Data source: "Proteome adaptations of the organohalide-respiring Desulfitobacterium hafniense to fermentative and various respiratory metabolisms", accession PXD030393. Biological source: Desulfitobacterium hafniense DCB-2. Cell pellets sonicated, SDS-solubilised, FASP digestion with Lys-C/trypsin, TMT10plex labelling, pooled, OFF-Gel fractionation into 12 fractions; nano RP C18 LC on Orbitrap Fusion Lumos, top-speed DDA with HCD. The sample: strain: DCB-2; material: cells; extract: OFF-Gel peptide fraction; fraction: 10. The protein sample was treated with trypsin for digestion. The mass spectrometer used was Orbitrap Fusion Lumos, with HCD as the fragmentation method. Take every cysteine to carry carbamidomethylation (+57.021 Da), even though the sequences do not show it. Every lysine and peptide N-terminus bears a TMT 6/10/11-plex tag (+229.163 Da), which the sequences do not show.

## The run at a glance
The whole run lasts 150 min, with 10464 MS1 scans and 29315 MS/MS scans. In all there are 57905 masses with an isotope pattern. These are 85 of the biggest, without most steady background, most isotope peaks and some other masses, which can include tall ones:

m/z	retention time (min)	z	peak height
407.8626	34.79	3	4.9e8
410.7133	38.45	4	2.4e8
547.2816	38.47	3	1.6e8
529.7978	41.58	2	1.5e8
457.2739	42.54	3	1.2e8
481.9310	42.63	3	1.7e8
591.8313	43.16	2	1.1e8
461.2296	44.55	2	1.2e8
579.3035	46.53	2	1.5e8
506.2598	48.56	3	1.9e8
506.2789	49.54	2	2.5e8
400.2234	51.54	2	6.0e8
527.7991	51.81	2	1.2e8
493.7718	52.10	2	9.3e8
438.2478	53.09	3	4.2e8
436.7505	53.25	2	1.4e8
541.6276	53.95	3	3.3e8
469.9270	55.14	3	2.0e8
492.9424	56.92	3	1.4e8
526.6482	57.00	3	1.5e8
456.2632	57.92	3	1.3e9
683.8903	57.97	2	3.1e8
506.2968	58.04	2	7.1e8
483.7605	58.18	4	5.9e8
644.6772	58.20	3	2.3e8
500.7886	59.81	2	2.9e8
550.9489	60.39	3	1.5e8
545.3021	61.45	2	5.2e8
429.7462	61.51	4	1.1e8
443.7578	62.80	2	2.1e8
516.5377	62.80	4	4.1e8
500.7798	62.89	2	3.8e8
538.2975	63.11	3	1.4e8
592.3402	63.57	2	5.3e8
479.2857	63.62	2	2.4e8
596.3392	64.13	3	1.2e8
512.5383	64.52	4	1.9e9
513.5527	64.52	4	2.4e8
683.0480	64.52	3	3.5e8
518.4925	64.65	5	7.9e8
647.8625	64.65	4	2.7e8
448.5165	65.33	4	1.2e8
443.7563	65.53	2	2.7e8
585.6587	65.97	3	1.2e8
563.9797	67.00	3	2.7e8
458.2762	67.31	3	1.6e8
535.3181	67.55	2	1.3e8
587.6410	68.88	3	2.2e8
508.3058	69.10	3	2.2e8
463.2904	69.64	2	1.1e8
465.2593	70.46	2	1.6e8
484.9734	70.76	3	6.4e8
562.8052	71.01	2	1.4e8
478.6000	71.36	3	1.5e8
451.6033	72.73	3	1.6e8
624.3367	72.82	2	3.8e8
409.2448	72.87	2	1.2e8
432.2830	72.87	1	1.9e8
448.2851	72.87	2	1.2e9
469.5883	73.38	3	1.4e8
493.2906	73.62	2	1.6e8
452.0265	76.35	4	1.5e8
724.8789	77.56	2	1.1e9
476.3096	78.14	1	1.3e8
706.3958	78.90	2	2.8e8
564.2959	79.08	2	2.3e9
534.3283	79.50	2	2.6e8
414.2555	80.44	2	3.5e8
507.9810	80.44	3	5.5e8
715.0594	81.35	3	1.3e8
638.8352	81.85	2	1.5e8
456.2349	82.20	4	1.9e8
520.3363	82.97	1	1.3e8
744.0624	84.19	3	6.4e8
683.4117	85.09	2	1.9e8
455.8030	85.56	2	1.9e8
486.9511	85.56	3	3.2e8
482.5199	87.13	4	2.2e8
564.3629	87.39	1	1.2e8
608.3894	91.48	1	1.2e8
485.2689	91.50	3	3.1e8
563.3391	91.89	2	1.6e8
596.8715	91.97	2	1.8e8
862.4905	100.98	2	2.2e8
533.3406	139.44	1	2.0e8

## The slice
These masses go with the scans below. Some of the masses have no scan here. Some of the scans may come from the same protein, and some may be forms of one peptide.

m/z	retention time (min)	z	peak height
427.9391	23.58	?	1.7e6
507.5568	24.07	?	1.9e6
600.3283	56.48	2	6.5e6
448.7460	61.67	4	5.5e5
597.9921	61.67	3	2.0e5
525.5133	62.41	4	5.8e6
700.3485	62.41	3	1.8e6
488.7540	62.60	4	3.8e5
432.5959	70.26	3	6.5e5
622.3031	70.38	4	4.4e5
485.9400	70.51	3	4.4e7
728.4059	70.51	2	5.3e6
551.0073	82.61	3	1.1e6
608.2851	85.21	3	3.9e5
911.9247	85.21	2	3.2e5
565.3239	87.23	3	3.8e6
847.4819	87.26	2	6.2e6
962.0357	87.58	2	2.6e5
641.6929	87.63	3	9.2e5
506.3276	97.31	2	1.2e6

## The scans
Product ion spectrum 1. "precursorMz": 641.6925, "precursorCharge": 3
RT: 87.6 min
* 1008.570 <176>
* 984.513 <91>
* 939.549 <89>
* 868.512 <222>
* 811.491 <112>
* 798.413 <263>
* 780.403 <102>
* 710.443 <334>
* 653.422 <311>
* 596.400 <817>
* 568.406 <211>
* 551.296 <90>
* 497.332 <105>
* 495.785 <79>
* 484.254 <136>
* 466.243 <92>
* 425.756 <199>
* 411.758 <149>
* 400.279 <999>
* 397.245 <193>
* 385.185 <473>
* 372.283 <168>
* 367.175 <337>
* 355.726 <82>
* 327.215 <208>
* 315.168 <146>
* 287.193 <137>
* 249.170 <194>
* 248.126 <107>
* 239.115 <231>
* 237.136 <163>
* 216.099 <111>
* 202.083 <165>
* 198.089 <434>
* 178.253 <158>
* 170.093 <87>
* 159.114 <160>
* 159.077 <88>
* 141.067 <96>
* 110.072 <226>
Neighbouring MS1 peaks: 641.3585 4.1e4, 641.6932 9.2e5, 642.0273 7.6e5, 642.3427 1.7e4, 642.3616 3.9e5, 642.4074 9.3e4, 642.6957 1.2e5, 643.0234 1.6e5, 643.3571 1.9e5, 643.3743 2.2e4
Explained peaks: y2+ 248.126, y3+ 385.185, y4+ 484.254, y7+ 798.413, y9+ 984.513, b1+ 287.193, b2+ 400.279, b3+ 497.332, b4+ 596.400, b5+ 653.422, b6+ 710.443, b7+ 811.491, b8+ 868.512, b9+ 939.549, y3-H2O+ 367.175, y4-H2O+ 466.243, y7-H2O+ 780.403, b10-H2O+ 1008.570, a2+ 372.283, a4+ 568.406, internal GT-H2O 141.067, internal GT 159.077, internal GGT-H2O 198.089, internal SN 202.083, internal GGT 216.099, internal VH 237.136, internal HT 239.115, internal SNI 315.168, immonium H 110.072
Peptide candidates:
1. GLPVGGTGASVSNIVHTQ [almost certain]
From: Sulfite reductase, dissimilatory-type beta subunit (Dhaf_0253, B8G0Q2)

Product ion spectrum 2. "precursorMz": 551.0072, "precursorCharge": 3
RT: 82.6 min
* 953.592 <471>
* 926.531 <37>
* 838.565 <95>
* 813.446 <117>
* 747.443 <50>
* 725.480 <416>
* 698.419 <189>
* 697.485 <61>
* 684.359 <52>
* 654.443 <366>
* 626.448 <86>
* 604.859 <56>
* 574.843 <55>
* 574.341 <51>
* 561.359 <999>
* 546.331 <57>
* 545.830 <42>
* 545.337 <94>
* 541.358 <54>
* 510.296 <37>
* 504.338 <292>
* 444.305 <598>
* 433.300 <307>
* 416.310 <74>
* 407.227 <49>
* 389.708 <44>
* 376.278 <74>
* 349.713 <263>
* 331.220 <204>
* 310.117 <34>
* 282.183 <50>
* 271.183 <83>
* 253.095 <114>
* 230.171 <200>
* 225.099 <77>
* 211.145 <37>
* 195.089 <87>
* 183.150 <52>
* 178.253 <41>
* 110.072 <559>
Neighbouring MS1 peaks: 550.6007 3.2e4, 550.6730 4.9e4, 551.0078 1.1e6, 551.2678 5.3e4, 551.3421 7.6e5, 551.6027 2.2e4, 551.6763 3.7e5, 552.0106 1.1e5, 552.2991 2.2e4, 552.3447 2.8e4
Explained peaks: y1+ 376.278, y2+ 433.300, y3+ 504.338, y4+ 561.359, y5+ 698.419, y5++ 349.713, y6+ 813.446, y6++ 407.227, y7+ 926.531, b1+ 331.220, b2+ 444.305, b3+ 541.358, b4+ 654.443, b5+ 725.480, b6+ 838.565, b7+ 953.592, b8++ 545.830, b9++ 574.341, a2+ 416.310, a4+ 626.448, a5+ 697.485, internal LP-CO 183.150, internal HG 195.089, internal LP 211.145, internal DH-CO 225.099, internal DH 253.095, internal PIA 282.183, internal DHG 310.117, internal PIALD 510.296, immonium H 110.072, tag ion 230.171, b8++ isotope 546.331, b9++ isotope 574.843
Peptide candidates:
1. TLPIALDHGAGK [almost certain]
From: Uncharacterized protein (Dhaf_3125, B8G087)

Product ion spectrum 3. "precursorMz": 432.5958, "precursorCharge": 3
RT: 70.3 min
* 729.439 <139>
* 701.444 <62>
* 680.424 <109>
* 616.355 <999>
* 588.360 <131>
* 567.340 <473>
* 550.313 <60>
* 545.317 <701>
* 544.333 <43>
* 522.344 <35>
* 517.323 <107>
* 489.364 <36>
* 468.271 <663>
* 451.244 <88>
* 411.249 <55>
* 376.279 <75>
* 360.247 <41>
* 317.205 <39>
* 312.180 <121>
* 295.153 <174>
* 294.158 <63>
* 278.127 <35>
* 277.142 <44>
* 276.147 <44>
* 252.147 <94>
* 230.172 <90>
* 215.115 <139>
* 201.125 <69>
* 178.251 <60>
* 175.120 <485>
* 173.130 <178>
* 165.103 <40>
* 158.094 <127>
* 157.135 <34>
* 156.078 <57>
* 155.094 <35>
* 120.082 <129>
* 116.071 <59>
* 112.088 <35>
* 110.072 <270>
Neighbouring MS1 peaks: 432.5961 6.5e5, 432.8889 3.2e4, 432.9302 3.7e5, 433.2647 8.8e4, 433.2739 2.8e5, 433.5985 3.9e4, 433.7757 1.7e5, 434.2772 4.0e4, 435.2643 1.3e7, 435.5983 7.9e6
Explained peaks: y1+ 175.120, y2+ 312.180, y3+ 411.249, y4+ 468.271, y5+ 567.340, y6+ 680.424, b1+ 317.205, b3+ 545.317, b4+ 616.355, b5+ 729.439, y1-NH3+ 158.094, y2-NH3+ 295.153, y4-NH3+ 451.244, y5-NH3+ 550.313, a3+ 517.323, a4+ 588.360, a5+ 701.444, internal GVH 294.158, immonium H 110.072, immonium R-NH3 112.088, tag ion 230.172
Peptide candidates:
1. SDIAIVGVHR [almost certain]
From: Sulfite reductase, dissimilatory-type beta subunit (Dhaf_0253, B8G0Q2)

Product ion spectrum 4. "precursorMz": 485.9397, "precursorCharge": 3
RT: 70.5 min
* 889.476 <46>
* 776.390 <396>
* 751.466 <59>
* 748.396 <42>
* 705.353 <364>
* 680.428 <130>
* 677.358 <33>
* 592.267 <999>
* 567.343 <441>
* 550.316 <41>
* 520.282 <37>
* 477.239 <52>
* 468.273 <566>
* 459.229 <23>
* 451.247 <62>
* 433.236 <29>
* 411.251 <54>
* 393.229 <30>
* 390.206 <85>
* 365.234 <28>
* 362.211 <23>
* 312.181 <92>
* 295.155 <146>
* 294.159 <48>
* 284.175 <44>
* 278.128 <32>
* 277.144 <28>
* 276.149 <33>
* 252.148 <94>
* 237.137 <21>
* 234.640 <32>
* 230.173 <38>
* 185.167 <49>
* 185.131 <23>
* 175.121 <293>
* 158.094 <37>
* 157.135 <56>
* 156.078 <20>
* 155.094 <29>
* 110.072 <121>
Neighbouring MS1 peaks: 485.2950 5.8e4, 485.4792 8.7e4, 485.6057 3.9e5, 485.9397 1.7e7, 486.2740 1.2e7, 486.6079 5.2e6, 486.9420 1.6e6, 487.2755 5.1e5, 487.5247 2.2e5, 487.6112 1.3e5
Compared with scan 3, this peptide measures about 160.03 Da heavier. Recurring here: that scan's y1+, y2+, y3+, y4+, y5+ and y6+. Shifted by that mass: that scan's b1+ to 477.239 (b2+ here), b3+ to 705.353 (b4+ here), b4+ to 776.390 (b5+ here), b5+ to 889.476 (b6+ here).
Explained peaks: y1+ 175.121, y2+ 312.181, y3+ 411.251, y4+ 468.273, y4++ 234.640, y5+ 567.343, y5++ 284.175, y6+ 680.428, y7+ 751.466, b1+ 390.206, b2+ 477.239, b3+ 592.267, b4+ 705.353, b5+ 776.390, b6+ 889.476, y1-NH3+ 158.094, y2-NH3+ 295.155, y4-NH3+ 451.247, y5-NH3+ 550.316, b2-H2O+ 459.229, a1+ 362.211, a4+ 677.358, a5+ 748.396, internal IA-CO 157.135, internal IA 185.131, internal VH 237.137, internal GVH 294.159, internal VGVH 393.229, immonium H 110.072, tag ion 230.173
Peptide candidates:
1. CSDIAIVGVHR [almost certain]
From: Sulfite reductase, dissimilatory-type beta subunit (Dhaf_0253, B8G0Q2)

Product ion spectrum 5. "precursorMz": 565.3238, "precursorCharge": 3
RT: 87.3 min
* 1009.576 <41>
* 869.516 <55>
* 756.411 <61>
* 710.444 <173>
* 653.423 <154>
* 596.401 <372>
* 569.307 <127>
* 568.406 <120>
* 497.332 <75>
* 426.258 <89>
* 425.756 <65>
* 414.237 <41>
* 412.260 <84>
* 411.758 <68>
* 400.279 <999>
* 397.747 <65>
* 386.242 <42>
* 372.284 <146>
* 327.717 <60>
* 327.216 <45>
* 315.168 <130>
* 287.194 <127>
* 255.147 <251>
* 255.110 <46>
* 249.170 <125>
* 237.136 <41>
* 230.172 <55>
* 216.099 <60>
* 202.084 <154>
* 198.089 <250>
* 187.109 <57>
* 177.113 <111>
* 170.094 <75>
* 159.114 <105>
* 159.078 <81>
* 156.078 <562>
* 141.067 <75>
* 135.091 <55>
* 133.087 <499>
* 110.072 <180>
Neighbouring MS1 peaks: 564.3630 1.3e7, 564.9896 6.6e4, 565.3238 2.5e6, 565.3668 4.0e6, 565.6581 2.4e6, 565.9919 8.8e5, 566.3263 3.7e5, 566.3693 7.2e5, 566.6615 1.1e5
Against scan 1, this peptide measures about 229.11 Da lighter. Recurring here: scan 1's b1+, b2+, b3+, b4+, b5+ and b6+. Moved by the same mass: that scan's y3+ to 156.078 (y1+ here), y4+ to 255.147 (y2+ here), y7+ to 569.307 (y5+ here).
Explained peaks: y1+ 156.078, y2+ 255.147, y5+ 569.307, b1+ 287.194, b2+ 400.279, b3+ 497.332, b4+ 596.401, b5+ 653.423, b6+ 710.444, y2-H2O+ 237.136, a2+ 372.284, a4+ 568.406, internal GT-H2O 141.067, internal GT 159.078, internal SV-CO 159.114, internal SV 187.109, internal GGT-H2O 198.089, internal SN 202.084, internal GGT 216.099, internal SNI 315.168, internal VSNI 414.237, immonium H 110.072, tag ion 230.172
Peptide candidates:
1. GLPVGGTGASVSNIVH [almost certain]
From: Sulfite reductase, dissimilatory-type beta subunit (Dhaf_0253, B8G0Q2)

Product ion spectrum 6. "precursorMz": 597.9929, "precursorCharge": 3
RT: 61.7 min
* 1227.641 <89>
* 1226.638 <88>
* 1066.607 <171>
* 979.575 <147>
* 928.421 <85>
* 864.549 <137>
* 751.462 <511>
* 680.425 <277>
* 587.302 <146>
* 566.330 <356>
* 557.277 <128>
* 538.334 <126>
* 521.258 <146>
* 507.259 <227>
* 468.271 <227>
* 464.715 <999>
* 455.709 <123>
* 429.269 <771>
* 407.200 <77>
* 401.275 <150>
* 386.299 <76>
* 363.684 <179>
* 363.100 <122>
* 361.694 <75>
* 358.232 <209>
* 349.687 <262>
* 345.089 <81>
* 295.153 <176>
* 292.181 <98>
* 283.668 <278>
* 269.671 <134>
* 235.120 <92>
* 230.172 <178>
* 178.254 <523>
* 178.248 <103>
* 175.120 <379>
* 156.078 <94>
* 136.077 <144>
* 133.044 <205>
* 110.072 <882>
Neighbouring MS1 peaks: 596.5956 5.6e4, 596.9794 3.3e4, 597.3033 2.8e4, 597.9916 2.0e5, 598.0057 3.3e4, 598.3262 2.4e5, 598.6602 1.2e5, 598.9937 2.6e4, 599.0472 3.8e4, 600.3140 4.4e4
Against scan 4, the neutral mass is about 336.16 Da heavier. Shared peaks include that scan's y1+, y4+, y6+ and y7+. Moved by the same mass: scan 4's b3+ to 928.421 (b7+ here).
Explained peaks: y1+ 175.120, y4+ 468.271, y6+ 680.425, y7+ 751.462, y8+ 864.549, y9+ 979.575, y10+ 1066.607, y11+ 1226.638, b2+ 358.232, b3+ 429.269, b4+ 566.330, b4++ 283.668, b5++ 363.684, b6++ 407.200, b7+ 928.421, b7++ 464.715, b8++ 521.258, y2-NH3+ 295.153, b7-H2O++ 455.709, a3+ 401.275, a4+ 538.334, internal CSD-H2O 345.089, internal CSD 363.100, immonium H 110.072, immonium C(cam) 133.044, tag ion 230.172, y11+ isotope 1227.641
Peptide candidates:
1. GAAHCSDIAIVGVHR [almost certain]
From: Sulfite reductase, dissimilatory-type beta subunit (Dhaf_0253, B8G0Q2)

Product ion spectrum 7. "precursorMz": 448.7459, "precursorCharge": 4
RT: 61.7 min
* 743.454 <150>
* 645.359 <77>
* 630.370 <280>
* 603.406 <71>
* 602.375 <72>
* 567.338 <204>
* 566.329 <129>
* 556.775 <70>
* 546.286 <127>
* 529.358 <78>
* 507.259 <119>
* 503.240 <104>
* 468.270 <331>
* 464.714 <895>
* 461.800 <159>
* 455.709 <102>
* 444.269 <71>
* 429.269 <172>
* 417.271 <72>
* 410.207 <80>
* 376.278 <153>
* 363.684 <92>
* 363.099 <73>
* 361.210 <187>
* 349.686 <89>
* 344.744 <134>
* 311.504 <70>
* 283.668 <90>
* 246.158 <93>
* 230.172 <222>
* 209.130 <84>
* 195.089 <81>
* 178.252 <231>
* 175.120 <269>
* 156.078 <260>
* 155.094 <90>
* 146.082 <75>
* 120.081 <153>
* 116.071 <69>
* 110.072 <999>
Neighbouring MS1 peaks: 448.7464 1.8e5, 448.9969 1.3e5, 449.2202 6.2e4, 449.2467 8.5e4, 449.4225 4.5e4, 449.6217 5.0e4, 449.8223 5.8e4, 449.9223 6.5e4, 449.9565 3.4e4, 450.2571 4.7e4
Same neutral mass as scan 6, in a different charge state and at about the same time. Recurring here: scan 6's b3+, b4+, b4++, b5++, b7++, y1+ and y4+.
Explained peaks: y1+ 175.120, y4+ 468.270, y5+ 567.338, b3+ 429.269, b4+ 566.329, b4++ 283.668, b5++ 363.684, b7++ 464.714, b9++ 556.775, b7-H2O++ 455.709, internal CSD 363.099, immonium H 110.072, tag ion 230.172
Peptide candidates:
1. GAAHCSDIAIVGVHR [almost certain]
From: Sulfite reductase, dissimilatory-type beta subunit (Dhaf_0253, B8G0Q2)

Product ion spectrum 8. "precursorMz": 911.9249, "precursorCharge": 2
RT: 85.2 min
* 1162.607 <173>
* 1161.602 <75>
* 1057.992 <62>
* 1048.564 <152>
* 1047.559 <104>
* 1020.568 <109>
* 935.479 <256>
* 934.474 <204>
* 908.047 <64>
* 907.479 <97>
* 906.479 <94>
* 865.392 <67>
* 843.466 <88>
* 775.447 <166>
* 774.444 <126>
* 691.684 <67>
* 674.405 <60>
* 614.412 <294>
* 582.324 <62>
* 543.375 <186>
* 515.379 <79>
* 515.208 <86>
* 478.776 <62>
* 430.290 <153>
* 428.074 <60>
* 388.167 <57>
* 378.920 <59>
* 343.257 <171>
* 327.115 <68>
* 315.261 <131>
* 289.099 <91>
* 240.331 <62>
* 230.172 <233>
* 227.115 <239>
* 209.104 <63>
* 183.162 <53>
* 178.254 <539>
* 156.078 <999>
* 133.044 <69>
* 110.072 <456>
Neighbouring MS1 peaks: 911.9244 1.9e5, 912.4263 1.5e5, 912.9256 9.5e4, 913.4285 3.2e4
Explained peaks: y1+ 156.078, y2+ 227.115, y5+ 515.208, b1+ 343.257, b2+ 430.290, b3+ 543.375, b4+ 614.412, b5+ 774.444, b6+ 934.474, b7+ 1047.559, b8+ 1161.602, y2-H2O+ 209.104, a1+ 315.261, a3+ 515.379, a6+ 906.479, internal CGA 289.099, internal CLN 388.167, immonium H 110.072, immonium C(cam) 133.044, tag ion 230.172, a6+ isotope 907.479
Peptide candidates:
1. ISLACCLNM[Oxidation]CGAAH [almost certain]
From: Sulfite reductase, dissimilatory-type beta subunit (Dhaf_0253, B8G0Q2)

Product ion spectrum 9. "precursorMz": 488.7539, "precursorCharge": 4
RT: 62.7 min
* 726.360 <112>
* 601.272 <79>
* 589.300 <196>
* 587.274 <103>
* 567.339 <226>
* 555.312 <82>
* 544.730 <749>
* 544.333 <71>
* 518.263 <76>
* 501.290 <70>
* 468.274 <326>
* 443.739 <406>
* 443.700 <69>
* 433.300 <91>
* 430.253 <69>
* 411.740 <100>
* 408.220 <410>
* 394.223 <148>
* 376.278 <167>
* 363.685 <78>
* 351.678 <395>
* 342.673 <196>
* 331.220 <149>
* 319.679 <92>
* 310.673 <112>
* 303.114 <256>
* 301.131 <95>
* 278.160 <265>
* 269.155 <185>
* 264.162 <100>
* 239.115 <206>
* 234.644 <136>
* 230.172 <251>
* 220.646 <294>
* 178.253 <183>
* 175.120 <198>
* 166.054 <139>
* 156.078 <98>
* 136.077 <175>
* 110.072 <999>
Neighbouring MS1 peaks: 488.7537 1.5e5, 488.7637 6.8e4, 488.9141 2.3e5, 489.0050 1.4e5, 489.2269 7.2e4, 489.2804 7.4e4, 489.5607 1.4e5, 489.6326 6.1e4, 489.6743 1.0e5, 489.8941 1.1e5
Relative to scan 6, the neutral mass is about 160.03 Da heavier. Shared peaks include scan 6's y1+ and y4+. Moved by the same mass, divided by the ion's charge: that scan's b2+ to 518.263 (b3+ here), b3+ to 589.300 (b4+ here), b4+ to 726.360 (b5+ here), b4++ to 363.685 (b5++ here), b5++ to 443.700 (b6++ here).
Explained peaks: y1+ 175.120, y4+ 468.274, y5+ 567.339, b3+ 518.263, b4+ 589.300, b5+ 726.360, b5++ 363.685, b6++ 443.700, b8++ 544.730, b9++ 601.272, y3-NH3+ 394.223, immonium H 110.072, tag ion 230.172
Peptide candidates:
1. CGAAHCSDIAIVGVHR [almost certain]
From: Sulfite reductase, dissimilatory-type beta subunit (Dhaf_0253, B8G0Q2)

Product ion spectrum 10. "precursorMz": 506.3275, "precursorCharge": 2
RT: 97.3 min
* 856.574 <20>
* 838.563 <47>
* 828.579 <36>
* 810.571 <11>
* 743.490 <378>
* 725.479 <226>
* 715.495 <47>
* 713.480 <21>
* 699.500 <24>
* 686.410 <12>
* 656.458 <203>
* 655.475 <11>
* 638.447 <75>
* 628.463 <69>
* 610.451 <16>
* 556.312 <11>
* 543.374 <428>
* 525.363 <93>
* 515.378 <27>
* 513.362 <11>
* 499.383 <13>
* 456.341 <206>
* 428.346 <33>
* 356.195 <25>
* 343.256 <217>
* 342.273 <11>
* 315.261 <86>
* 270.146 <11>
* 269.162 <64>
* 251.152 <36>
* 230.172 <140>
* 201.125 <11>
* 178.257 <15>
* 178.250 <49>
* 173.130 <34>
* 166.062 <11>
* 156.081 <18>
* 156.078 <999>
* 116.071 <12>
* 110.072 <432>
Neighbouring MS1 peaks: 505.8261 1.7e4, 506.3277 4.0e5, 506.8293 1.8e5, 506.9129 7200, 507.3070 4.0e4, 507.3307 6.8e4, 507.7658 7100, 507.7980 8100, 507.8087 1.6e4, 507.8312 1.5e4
Explained peaks: y1+ 156.078, y2+ 269.162, y3+ 356.195, y5+ 556.312, b1+ 343.256, b2+ 456.341, b3+ 543.374, b4+ 656.458, b5+ 743.490, b6+ 856.574, y2-H2O+ 251.152, b3-H2O+ 525.363, b4-H2O+ 638.447, b5-H2O+ 725.479, b6-H2O+ 838.563, a1+ 315.261, a2+ 428.346, a3+ 515.378, a4+ 628.463, a5+ 715.495, a6+ 828.579, internal IS-CO 173.130, internal IS 201.125, immonium H 110.072, tag ion 230.172
Peptide candidates:
1. LISISLH [almost certain]
From: Uncharacterized protein (Dhaf_0460, B8G204)

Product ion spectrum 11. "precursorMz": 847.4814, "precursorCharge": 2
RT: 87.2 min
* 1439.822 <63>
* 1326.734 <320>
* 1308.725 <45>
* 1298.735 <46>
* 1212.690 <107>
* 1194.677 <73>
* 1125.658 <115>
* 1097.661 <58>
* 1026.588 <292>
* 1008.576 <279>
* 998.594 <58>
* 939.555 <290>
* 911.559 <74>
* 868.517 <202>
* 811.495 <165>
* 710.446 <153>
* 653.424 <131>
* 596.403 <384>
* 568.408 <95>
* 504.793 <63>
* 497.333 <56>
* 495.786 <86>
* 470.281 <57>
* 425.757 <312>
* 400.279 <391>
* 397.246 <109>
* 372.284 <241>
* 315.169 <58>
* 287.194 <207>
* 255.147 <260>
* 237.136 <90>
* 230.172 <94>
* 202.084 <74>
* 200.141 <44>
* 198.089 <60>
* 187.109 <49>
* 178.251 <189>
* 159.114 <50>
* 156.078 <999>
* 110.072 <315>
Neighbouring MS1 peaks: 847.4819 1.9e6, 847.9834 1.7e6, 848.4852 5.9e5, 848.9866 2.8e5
Same neutral mass as scan 5, in a different charge state and at about the same time. Recurring here: scan 5's b1+, b2+, b3+, b4+, b5+, b6+, y1+ and y2+.
Explained peaks: y1+ 156.078, y2+ 255.147, b1+ 287.194, b2+ 400.279, b3+ 497.333, b4+ 596.403, b5+ 653.424, b6+ 710.446, b7+ 811.495, b8+ 868.517, b9+ 939.555, b10+ 1026.588, b11+ 1125.658, b12+ 1212.690, b13+ 1326.734, b14+ 1439.822, y2-H2O+ 237.136, b10-H2O+ 1008.576, b12-H2O+ 1194.677, b13-H2O+ 1308.725, a2+ 372.284, a4+ 568.408, a9+ 911.559, a10+ 998.594, a11+ 1097.661, a13+ 1298.735, internal SV-CO 159.114, internal SV 187.109, internal SN 202.084, internal SNI 315.169, immonium H 110.072, tag ion 230.172
Peptide candidates:
1. GLPVGGTGASVSNIVH [almost certain]
From: Sulfite reductase, dissimilatory-type beta subunit (Dhaf_0253, B8G0Q2)

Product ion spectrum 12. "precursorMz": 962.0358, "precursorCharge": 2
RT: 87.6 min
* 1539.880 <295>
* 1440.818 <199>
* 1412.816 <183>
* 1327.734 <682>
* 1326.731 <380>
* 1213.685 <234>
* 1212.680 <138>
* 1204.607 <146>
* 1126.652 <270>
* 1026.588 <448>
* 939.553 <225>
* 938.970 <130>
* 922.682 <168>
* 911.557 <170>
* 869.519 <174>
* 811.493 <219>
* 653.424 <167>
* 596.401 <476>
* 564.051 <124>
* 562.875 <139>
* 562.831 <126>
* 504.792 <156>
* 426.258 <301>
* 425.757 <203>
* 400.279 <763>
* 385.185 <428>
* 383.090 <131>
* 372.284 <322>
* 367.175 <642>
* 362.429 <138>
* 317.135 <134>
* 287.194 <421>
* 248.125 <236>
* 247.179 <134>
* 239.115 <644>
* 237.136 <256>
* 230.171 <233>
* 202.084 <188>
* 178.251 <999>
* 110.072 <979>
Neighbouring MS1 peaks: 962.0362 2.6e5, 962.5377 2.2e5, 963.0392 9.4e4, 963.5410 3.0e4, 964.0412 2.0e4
The same neutral mass as scan 1, in a different charge state and at about the same time. Recurring here: scan 1's b1+, b2+, b4+, b5+, b7+, b9+, y2+ and y3+.
Explained peaks: y2+ 248.125, y3+ 385.185, b1+ 287.194, b2+ 400.279, b4+ 596.401, b5+ 653.424, b7+ 811.493, b9+ 939.553, b10+ 1026.588, b12+ 1212.680, b13+ 1326.731, y3-H2O+ 367.175, a2+ 372.284, a9+ 911.557, internal SN 202.084, internal VH 237.136, internal HT 239.115, immonium H 110.072, tag ion 230.171
Peptide candidates:
1. GLPVGGTGASVSNIVHTQ [almost certain]
From: Sulfite reductase, dissimilatory-type beta subunit (Dhaf_0253, B8G0Q2)

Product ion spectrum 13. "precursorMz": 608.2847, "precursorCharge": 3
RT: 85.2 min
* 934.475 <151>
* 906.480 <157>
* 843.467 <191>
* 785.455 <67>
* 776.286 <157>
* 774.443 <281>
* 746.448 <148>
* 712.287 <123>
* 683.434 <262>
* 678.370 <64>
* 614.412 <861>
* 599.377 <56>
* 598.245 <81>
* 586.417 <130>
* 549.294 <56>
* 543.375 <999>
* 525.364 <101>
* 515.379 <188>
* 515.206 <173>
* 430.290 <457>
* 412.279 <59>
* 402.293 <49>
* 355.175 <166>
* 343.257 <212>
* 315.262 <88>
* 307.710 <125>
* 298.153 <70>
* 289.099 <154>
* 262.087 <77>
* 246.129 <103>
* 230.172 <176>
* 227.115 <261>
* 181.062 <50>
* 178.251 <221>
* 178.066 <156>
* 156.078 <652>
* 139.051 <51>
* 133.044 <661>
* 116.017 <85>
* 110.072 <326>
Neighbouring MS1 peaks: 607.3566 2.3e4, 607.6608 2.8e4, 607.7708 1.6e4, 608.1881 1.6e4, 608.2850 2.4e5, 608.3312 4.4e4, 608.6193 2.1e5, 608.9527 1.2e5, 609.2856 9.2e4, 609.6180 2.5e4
Same neutral mass as scan 8, at another charge and at about the same time. Shared peaks include that scan's b2+, b3+, b4+, b5+, b6+, y1+, y2+ and y5+.
Explained peaks: y1+ 156.078, y2+ 227.115, y3+ 298.153, y4+ 355.175, y5+ 515.206, y7+ 776.286, b1+ 343.257, b2+ 430.290, b3+ 543.375, b4+ 614.412, b5+ 774.443, b6+ 934.475, y6-CH4SO+ 598.245, y7-CH4SO+ 712.287, b2-H2O+ 412.279, b3-H2O+ 525.364, a1+ 315.262, a2+ 402.293, a3+ 515.379, a4+ 586.417, a5+ 746.448, a6+ 906.480, internal NM[Oxidation] 262.087, internal CGA 289.099, immonium H 110.072, immonium C(cam) 133.044, tag ion 230.172
Peptide candidates:
1. ISLACCLNM[Oxidation]CGAAH [almost certain]
From: Sulfite reductase, dissimilatory-type beta subunit (Dhaf_0253, B8G0Q2)

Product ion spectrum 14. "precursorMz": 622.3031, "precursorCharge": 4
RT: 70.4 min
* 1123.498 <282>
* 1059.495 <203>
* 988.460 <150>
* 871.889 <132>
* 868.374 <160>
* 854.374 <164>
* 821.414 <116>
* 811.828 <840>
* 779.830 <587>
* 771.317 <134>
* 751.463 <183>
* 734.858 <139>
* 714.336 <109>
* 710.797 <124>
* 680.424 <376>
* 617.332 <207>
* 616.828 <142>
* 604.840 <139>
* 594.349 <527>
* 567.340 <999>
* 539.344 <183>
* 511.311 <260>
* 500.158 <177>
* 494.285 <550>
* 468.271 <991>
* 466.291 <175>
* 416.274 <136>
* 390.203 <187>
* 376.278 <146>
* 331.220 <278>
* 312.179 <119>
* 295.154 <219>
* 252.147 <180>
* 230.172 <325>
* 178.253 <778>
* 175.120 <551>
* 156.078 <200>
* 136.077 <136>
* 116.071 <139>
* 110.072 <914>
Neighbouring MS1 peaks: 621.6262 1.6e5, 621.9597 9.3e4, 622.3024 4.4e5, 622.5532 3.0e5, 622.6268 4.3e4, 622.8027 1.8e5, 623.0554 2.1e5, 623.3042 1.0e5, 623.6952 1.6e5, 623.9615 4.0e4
Relative to scan 9, this peptide measures about 534.20 Da heavier. The peaks in common include scan 9's y1+, y4+ and y5+. Moved by the same mass, divided by the ion's charge: scan 9's b4+ to 1123.498 (b8+ here), b6++ to 710.797 (b10++ here), b8++ to 811.828 (b12++ here), b9++ to 868.374 (b13++ here).
Explained peaks: y1+ 175.120, y2+ 312.179, y4+ 468.271, y5+ 567.340, y6+ 680.424, y7+ 751.463, b1+ 390.203, b3+ 617.332, b8+ 1123.498, b10++ 710.797, b12++ 811.828, b13++ 868.374, y2-NH3+ 295.154, b7-CH4SO+ 988.460, b8-CH4SO+ 1059.495, internal HCSD 500.158, immonium H 110.072, tag ion 230.172
Peptide candidates:
1. CLNM[Oxidation]CGAAHCSDIAIVGVHR [almost certain]
From: Sulfite reductase, dissimilatory-type beta subunit (Dhaf_0253, B8G0Q2)

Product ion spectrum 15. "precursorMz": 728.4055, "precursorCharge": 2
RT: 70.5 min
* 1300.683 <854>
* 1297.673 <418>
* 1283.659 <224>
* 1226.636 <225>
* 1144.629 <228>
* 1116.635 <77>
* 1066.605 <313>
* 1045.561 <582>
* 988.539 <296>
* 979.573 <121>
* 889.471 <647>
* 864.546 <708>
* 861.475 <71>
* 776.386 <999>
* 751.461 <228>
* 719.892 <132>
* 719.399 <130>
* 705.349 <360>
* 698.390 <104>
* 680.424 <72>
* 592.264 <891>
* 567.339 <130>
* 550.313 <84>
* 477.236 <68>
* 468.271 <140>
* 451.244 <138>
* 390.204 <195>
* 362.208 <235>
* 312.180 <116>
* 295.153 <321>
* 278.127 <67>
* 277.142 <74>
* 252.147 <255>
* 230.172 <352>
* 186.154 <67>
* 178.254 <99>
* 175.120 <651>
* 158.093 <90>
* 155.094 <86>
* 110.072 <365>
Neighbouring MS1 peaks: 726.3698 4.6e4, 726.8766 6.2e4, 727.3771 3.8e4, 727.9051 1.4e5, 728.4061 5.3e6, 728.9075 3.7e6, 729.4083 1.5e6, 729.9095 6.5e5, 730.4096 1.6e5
The same neutral mass as scan 4, in a different charge state and at about the same time. Recurring here: that scan's b5+, b6+, y1+, y2+, y4+, y5+, y6+ and y7+.
Explained peaks: y1+ 175.120, y2+ 312.180, y4+ 468.271, y5+ 567.339, y6+ 680.424, y7+ 751.461, y8+ 864.546, y9+ 979.573, y10+ 1066.605, b1+ 390.204, b2+ 477.236, b3+ 592.264, b4+ 705.349, b5+ 776.386, b6+ 889.471, b7+ 988.539, b8+ 1045.561, b9+ 1144.629, y1-NH3+ 158.093, y2-NH3+ 295.153, y4-NH3+ 451.244, y5-NH3+ 550.313, a1+ 362.208, a6+ 861.475, a9+ 1116.635, p-H2O++ 719.399, p-NH3++ 719.892, immonium H 110.072, tag ion 230.172
Peptide candidates:
1. CSDIAIVGVHR [almost certain]
From: Sulfite reductase, dissimilatory-type beta subunit (Dhaf_0253, B8G0Q2)

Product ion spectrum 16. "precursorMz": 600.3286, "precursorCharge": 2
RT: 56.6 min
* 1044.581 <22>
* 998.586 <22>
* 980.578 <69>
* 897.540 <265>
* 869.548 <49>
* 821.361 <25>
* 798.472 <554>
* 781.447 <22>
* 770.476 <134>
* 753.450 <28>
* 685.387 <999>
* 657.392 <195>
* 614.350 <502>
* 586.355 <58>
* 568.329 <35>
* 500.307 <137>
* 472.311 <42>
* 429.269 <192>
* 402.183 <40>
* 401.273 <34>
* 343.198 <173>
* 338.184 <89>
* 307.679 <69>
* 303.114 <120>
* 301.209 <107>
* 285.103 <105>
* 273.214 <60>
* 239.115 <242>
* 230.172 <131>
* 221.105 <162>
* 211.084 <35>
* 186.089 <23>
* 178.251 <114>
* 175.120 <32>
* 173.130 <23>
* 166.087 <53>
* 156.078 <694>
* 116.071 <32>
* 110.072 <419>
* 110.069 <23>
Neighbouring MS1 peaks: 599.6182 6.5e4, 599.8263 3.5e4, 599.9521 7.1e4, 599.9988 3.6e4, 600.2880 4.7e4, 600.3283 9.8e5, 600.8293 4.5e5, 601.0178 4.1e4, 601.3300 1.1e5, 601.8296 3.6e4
Explained peaks: y1+ 156.078, y2+ 303.114, y3+ 402.183, b1+ 301.209, b2+ 429.269, b3+ 500.307, b4+ 614.350, b5+ 685.387, b6+ 798.472, b7+ 897.540, b8+ 1044.581, y2-CH4SO+ 239.115, y2-H2O+ 285.103, y3-CH4SO+ 338.184, b6-NH3+ 781.447, b8-CH4SO+ 980.578, a1+ 273.214, a2+ 401.273, a3+ 472.311, a4+ 586.355, a5+ 657.392, a6+ 770.476, a7+ 869.548, p-CH4SO++ 568.329, internal AN 186.089, immonium H 110.072, tag ion 230.172
Peptide candidates:
1. AQANAIVM[Oxidation]H [almost certain]
From: Ornithine carbamoyltransferase (Dhaf_0794, B8FWX1)

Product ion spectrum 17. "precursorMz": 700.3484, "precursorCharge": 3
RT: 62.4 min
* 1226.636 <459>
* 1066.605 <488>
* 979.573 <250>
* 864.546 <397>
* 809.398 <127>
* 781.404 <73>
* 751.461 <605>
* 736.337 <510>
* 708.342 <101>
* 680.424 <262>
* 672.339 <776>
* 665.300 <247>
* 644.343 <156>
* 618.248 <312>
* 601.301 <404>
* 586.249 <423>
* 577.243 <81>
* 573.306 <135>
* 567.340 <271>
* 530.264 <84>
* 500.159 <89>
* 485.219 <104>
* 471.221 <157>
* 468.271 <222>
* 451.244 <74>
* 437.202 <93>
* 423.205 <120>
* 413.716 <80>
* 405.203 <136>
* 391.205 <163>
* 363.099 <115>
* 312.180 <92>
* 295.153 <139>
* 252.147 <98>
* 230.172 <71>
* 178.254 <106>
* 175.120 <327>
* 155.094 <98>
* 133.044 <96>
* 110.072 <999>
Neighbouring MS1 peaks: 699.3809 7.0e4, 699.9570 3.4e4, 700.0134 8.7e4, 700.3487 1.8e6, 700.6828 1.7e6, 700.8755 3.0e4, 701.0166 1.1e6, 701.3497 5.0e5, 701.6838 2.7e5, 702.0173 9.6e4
Against scan 14, this peptide measures about 387.16 Da lighter. The peaks in common include scan 14's y1+, y2+, y4+, y5+, y6+ and y7+. Moved by the same mass, divided by the ion's charge: scan 14's b8+ to 736.337 (b5+ here), b12++ to 618.248 (b9++ here).
Explained peaks: y1+ 175.120, y2+ 312.180, y4+ 468.271, y5+ 567.340, y6+ 680.424, y7+ 751.461, y8+ 864.546, y9+ 979.573, y10+ 1066.605, y11+ 1226.636, b4+ 665.300, b5+ 736.337, b6++ 437.202, b9++ 618.248, y2-NH3+ 295.153, y4-NH3+ 451.244, b3-CH4SO+ 530.264, b4-CH4SO+ 601.301, b5-CH4SO+ 672.339, b6-CH4SO+ 809.398, a5+ 708.342, internal CSD 363.099, internal HCSD 500.159, immonium H 110.072, immonium C(cam) 133.044, tag ion 230.172
Peptide candidates:
1. M[Oxidation]CGAAHCSDIAIVGVHR [almost certain]
From: Sulfite reductase, dissimilatory-type beta subunit (Dhaf_0253, B8G0Q2)

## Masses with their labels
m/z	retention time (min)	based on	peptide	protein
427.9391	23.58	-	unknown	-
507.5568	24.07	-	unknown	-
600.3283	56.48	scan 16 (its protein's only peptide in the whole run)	AQANAIVM[Oxidation]H	Ornithine carbamoyltransferase (B8FWX1) (rests on one peptide)
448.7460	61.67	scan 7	GAAHCSDIAIVGVHR	Sulfite reductase, dissimilatory-type beta subunit (B8G0Q2)
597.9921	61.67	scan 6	GAAHCSDIAIVGVHR	Sulfite reductase, dissimilatory-type beta subunit (B8G0Q2)
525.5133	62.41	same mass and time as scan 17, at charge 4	M[Oxidation]CGAAHCSDIAIVGVHR	Sulfite reductase, dissimilatory-type beta subunit (B8G0Q2)
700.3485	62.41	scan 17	M[Oxidation]CGAAHCSDIAIVGVHR	Sulfite reductase, dissimilatory-type beta subunit (B8G0Q2)
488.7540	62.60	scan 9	CGAAHCSDIAIVGVHR	Sulfite reductase, dissimilatory-type beta subunit (B8G0Q2)
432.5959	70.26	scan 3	SDIAIVGVHR	Sulfite reductase, dissimilatory-type beta subunit (B8G0Q2)
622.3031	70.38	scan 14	CLNM[Oxidation]CGAAHCSDIAIVGVHR	Sulfite reductase, dissimilatory-type beta subunit (B8G0Q2)
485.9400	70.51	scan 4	CSDIAIVGVHR	Sulfite reductase, dissimilatory-type beta subunit (B8G0Q2)
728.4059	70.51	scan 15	CSDIAIVGVHR	Sulfite reductase, dissimilatory-type beta subunit (B8G0Q2)
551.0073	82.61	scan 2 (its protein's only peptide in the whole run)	TLPIALDHGAGK	Uncharacterized protein (B8G087) (rests on one peptide)
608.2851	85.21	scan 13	ISLACCLNM[Oxidation]CGAAH	Sulfite reductase, dissimilatory-type beta subunit (B8G0Q2)
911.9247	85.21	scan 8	ISLACCLNM[Oxidation]CGAAH	Sulfite reductase, dissimilatory-type beta subunit (B8G0Q2)
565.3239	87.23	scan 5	GLPVGGTGASVSNIVH	Sulfite reductase, dissimilatory-type beta subunit (B8G0Q2)
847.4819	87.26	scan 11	GLPVGGTGASVSNIVH	Sulfite reductase, dissimilatory-type beta subunit (B8G0Q2)
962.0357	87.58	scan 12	GLPVGGTGASVSNIVHTQ	Sulfite reductase, dissimilatory-type beta subunit (B8G0Q2)
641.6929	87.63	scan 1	GLPVGGTGASVSNIVHTQ	Sulfite reductase, dissimilatory-type beta subunit (B8G0Q2)
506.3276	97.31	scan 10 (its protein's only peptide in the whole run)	LISISLH	Uncharacterized protein (B8G204) (rests on one peptide)

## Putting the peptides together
- Scans 1, 3, 4, 5, 6, 7, 8, 9, 11, 12, 13, 14, 15 and 17: 9 peptides of Sulfite reductase, dissimilatory-type beta subunit (Dhaf_0253, B8G0Q2). These scans cover residues 107-124 and 162-186 of its 352 residues.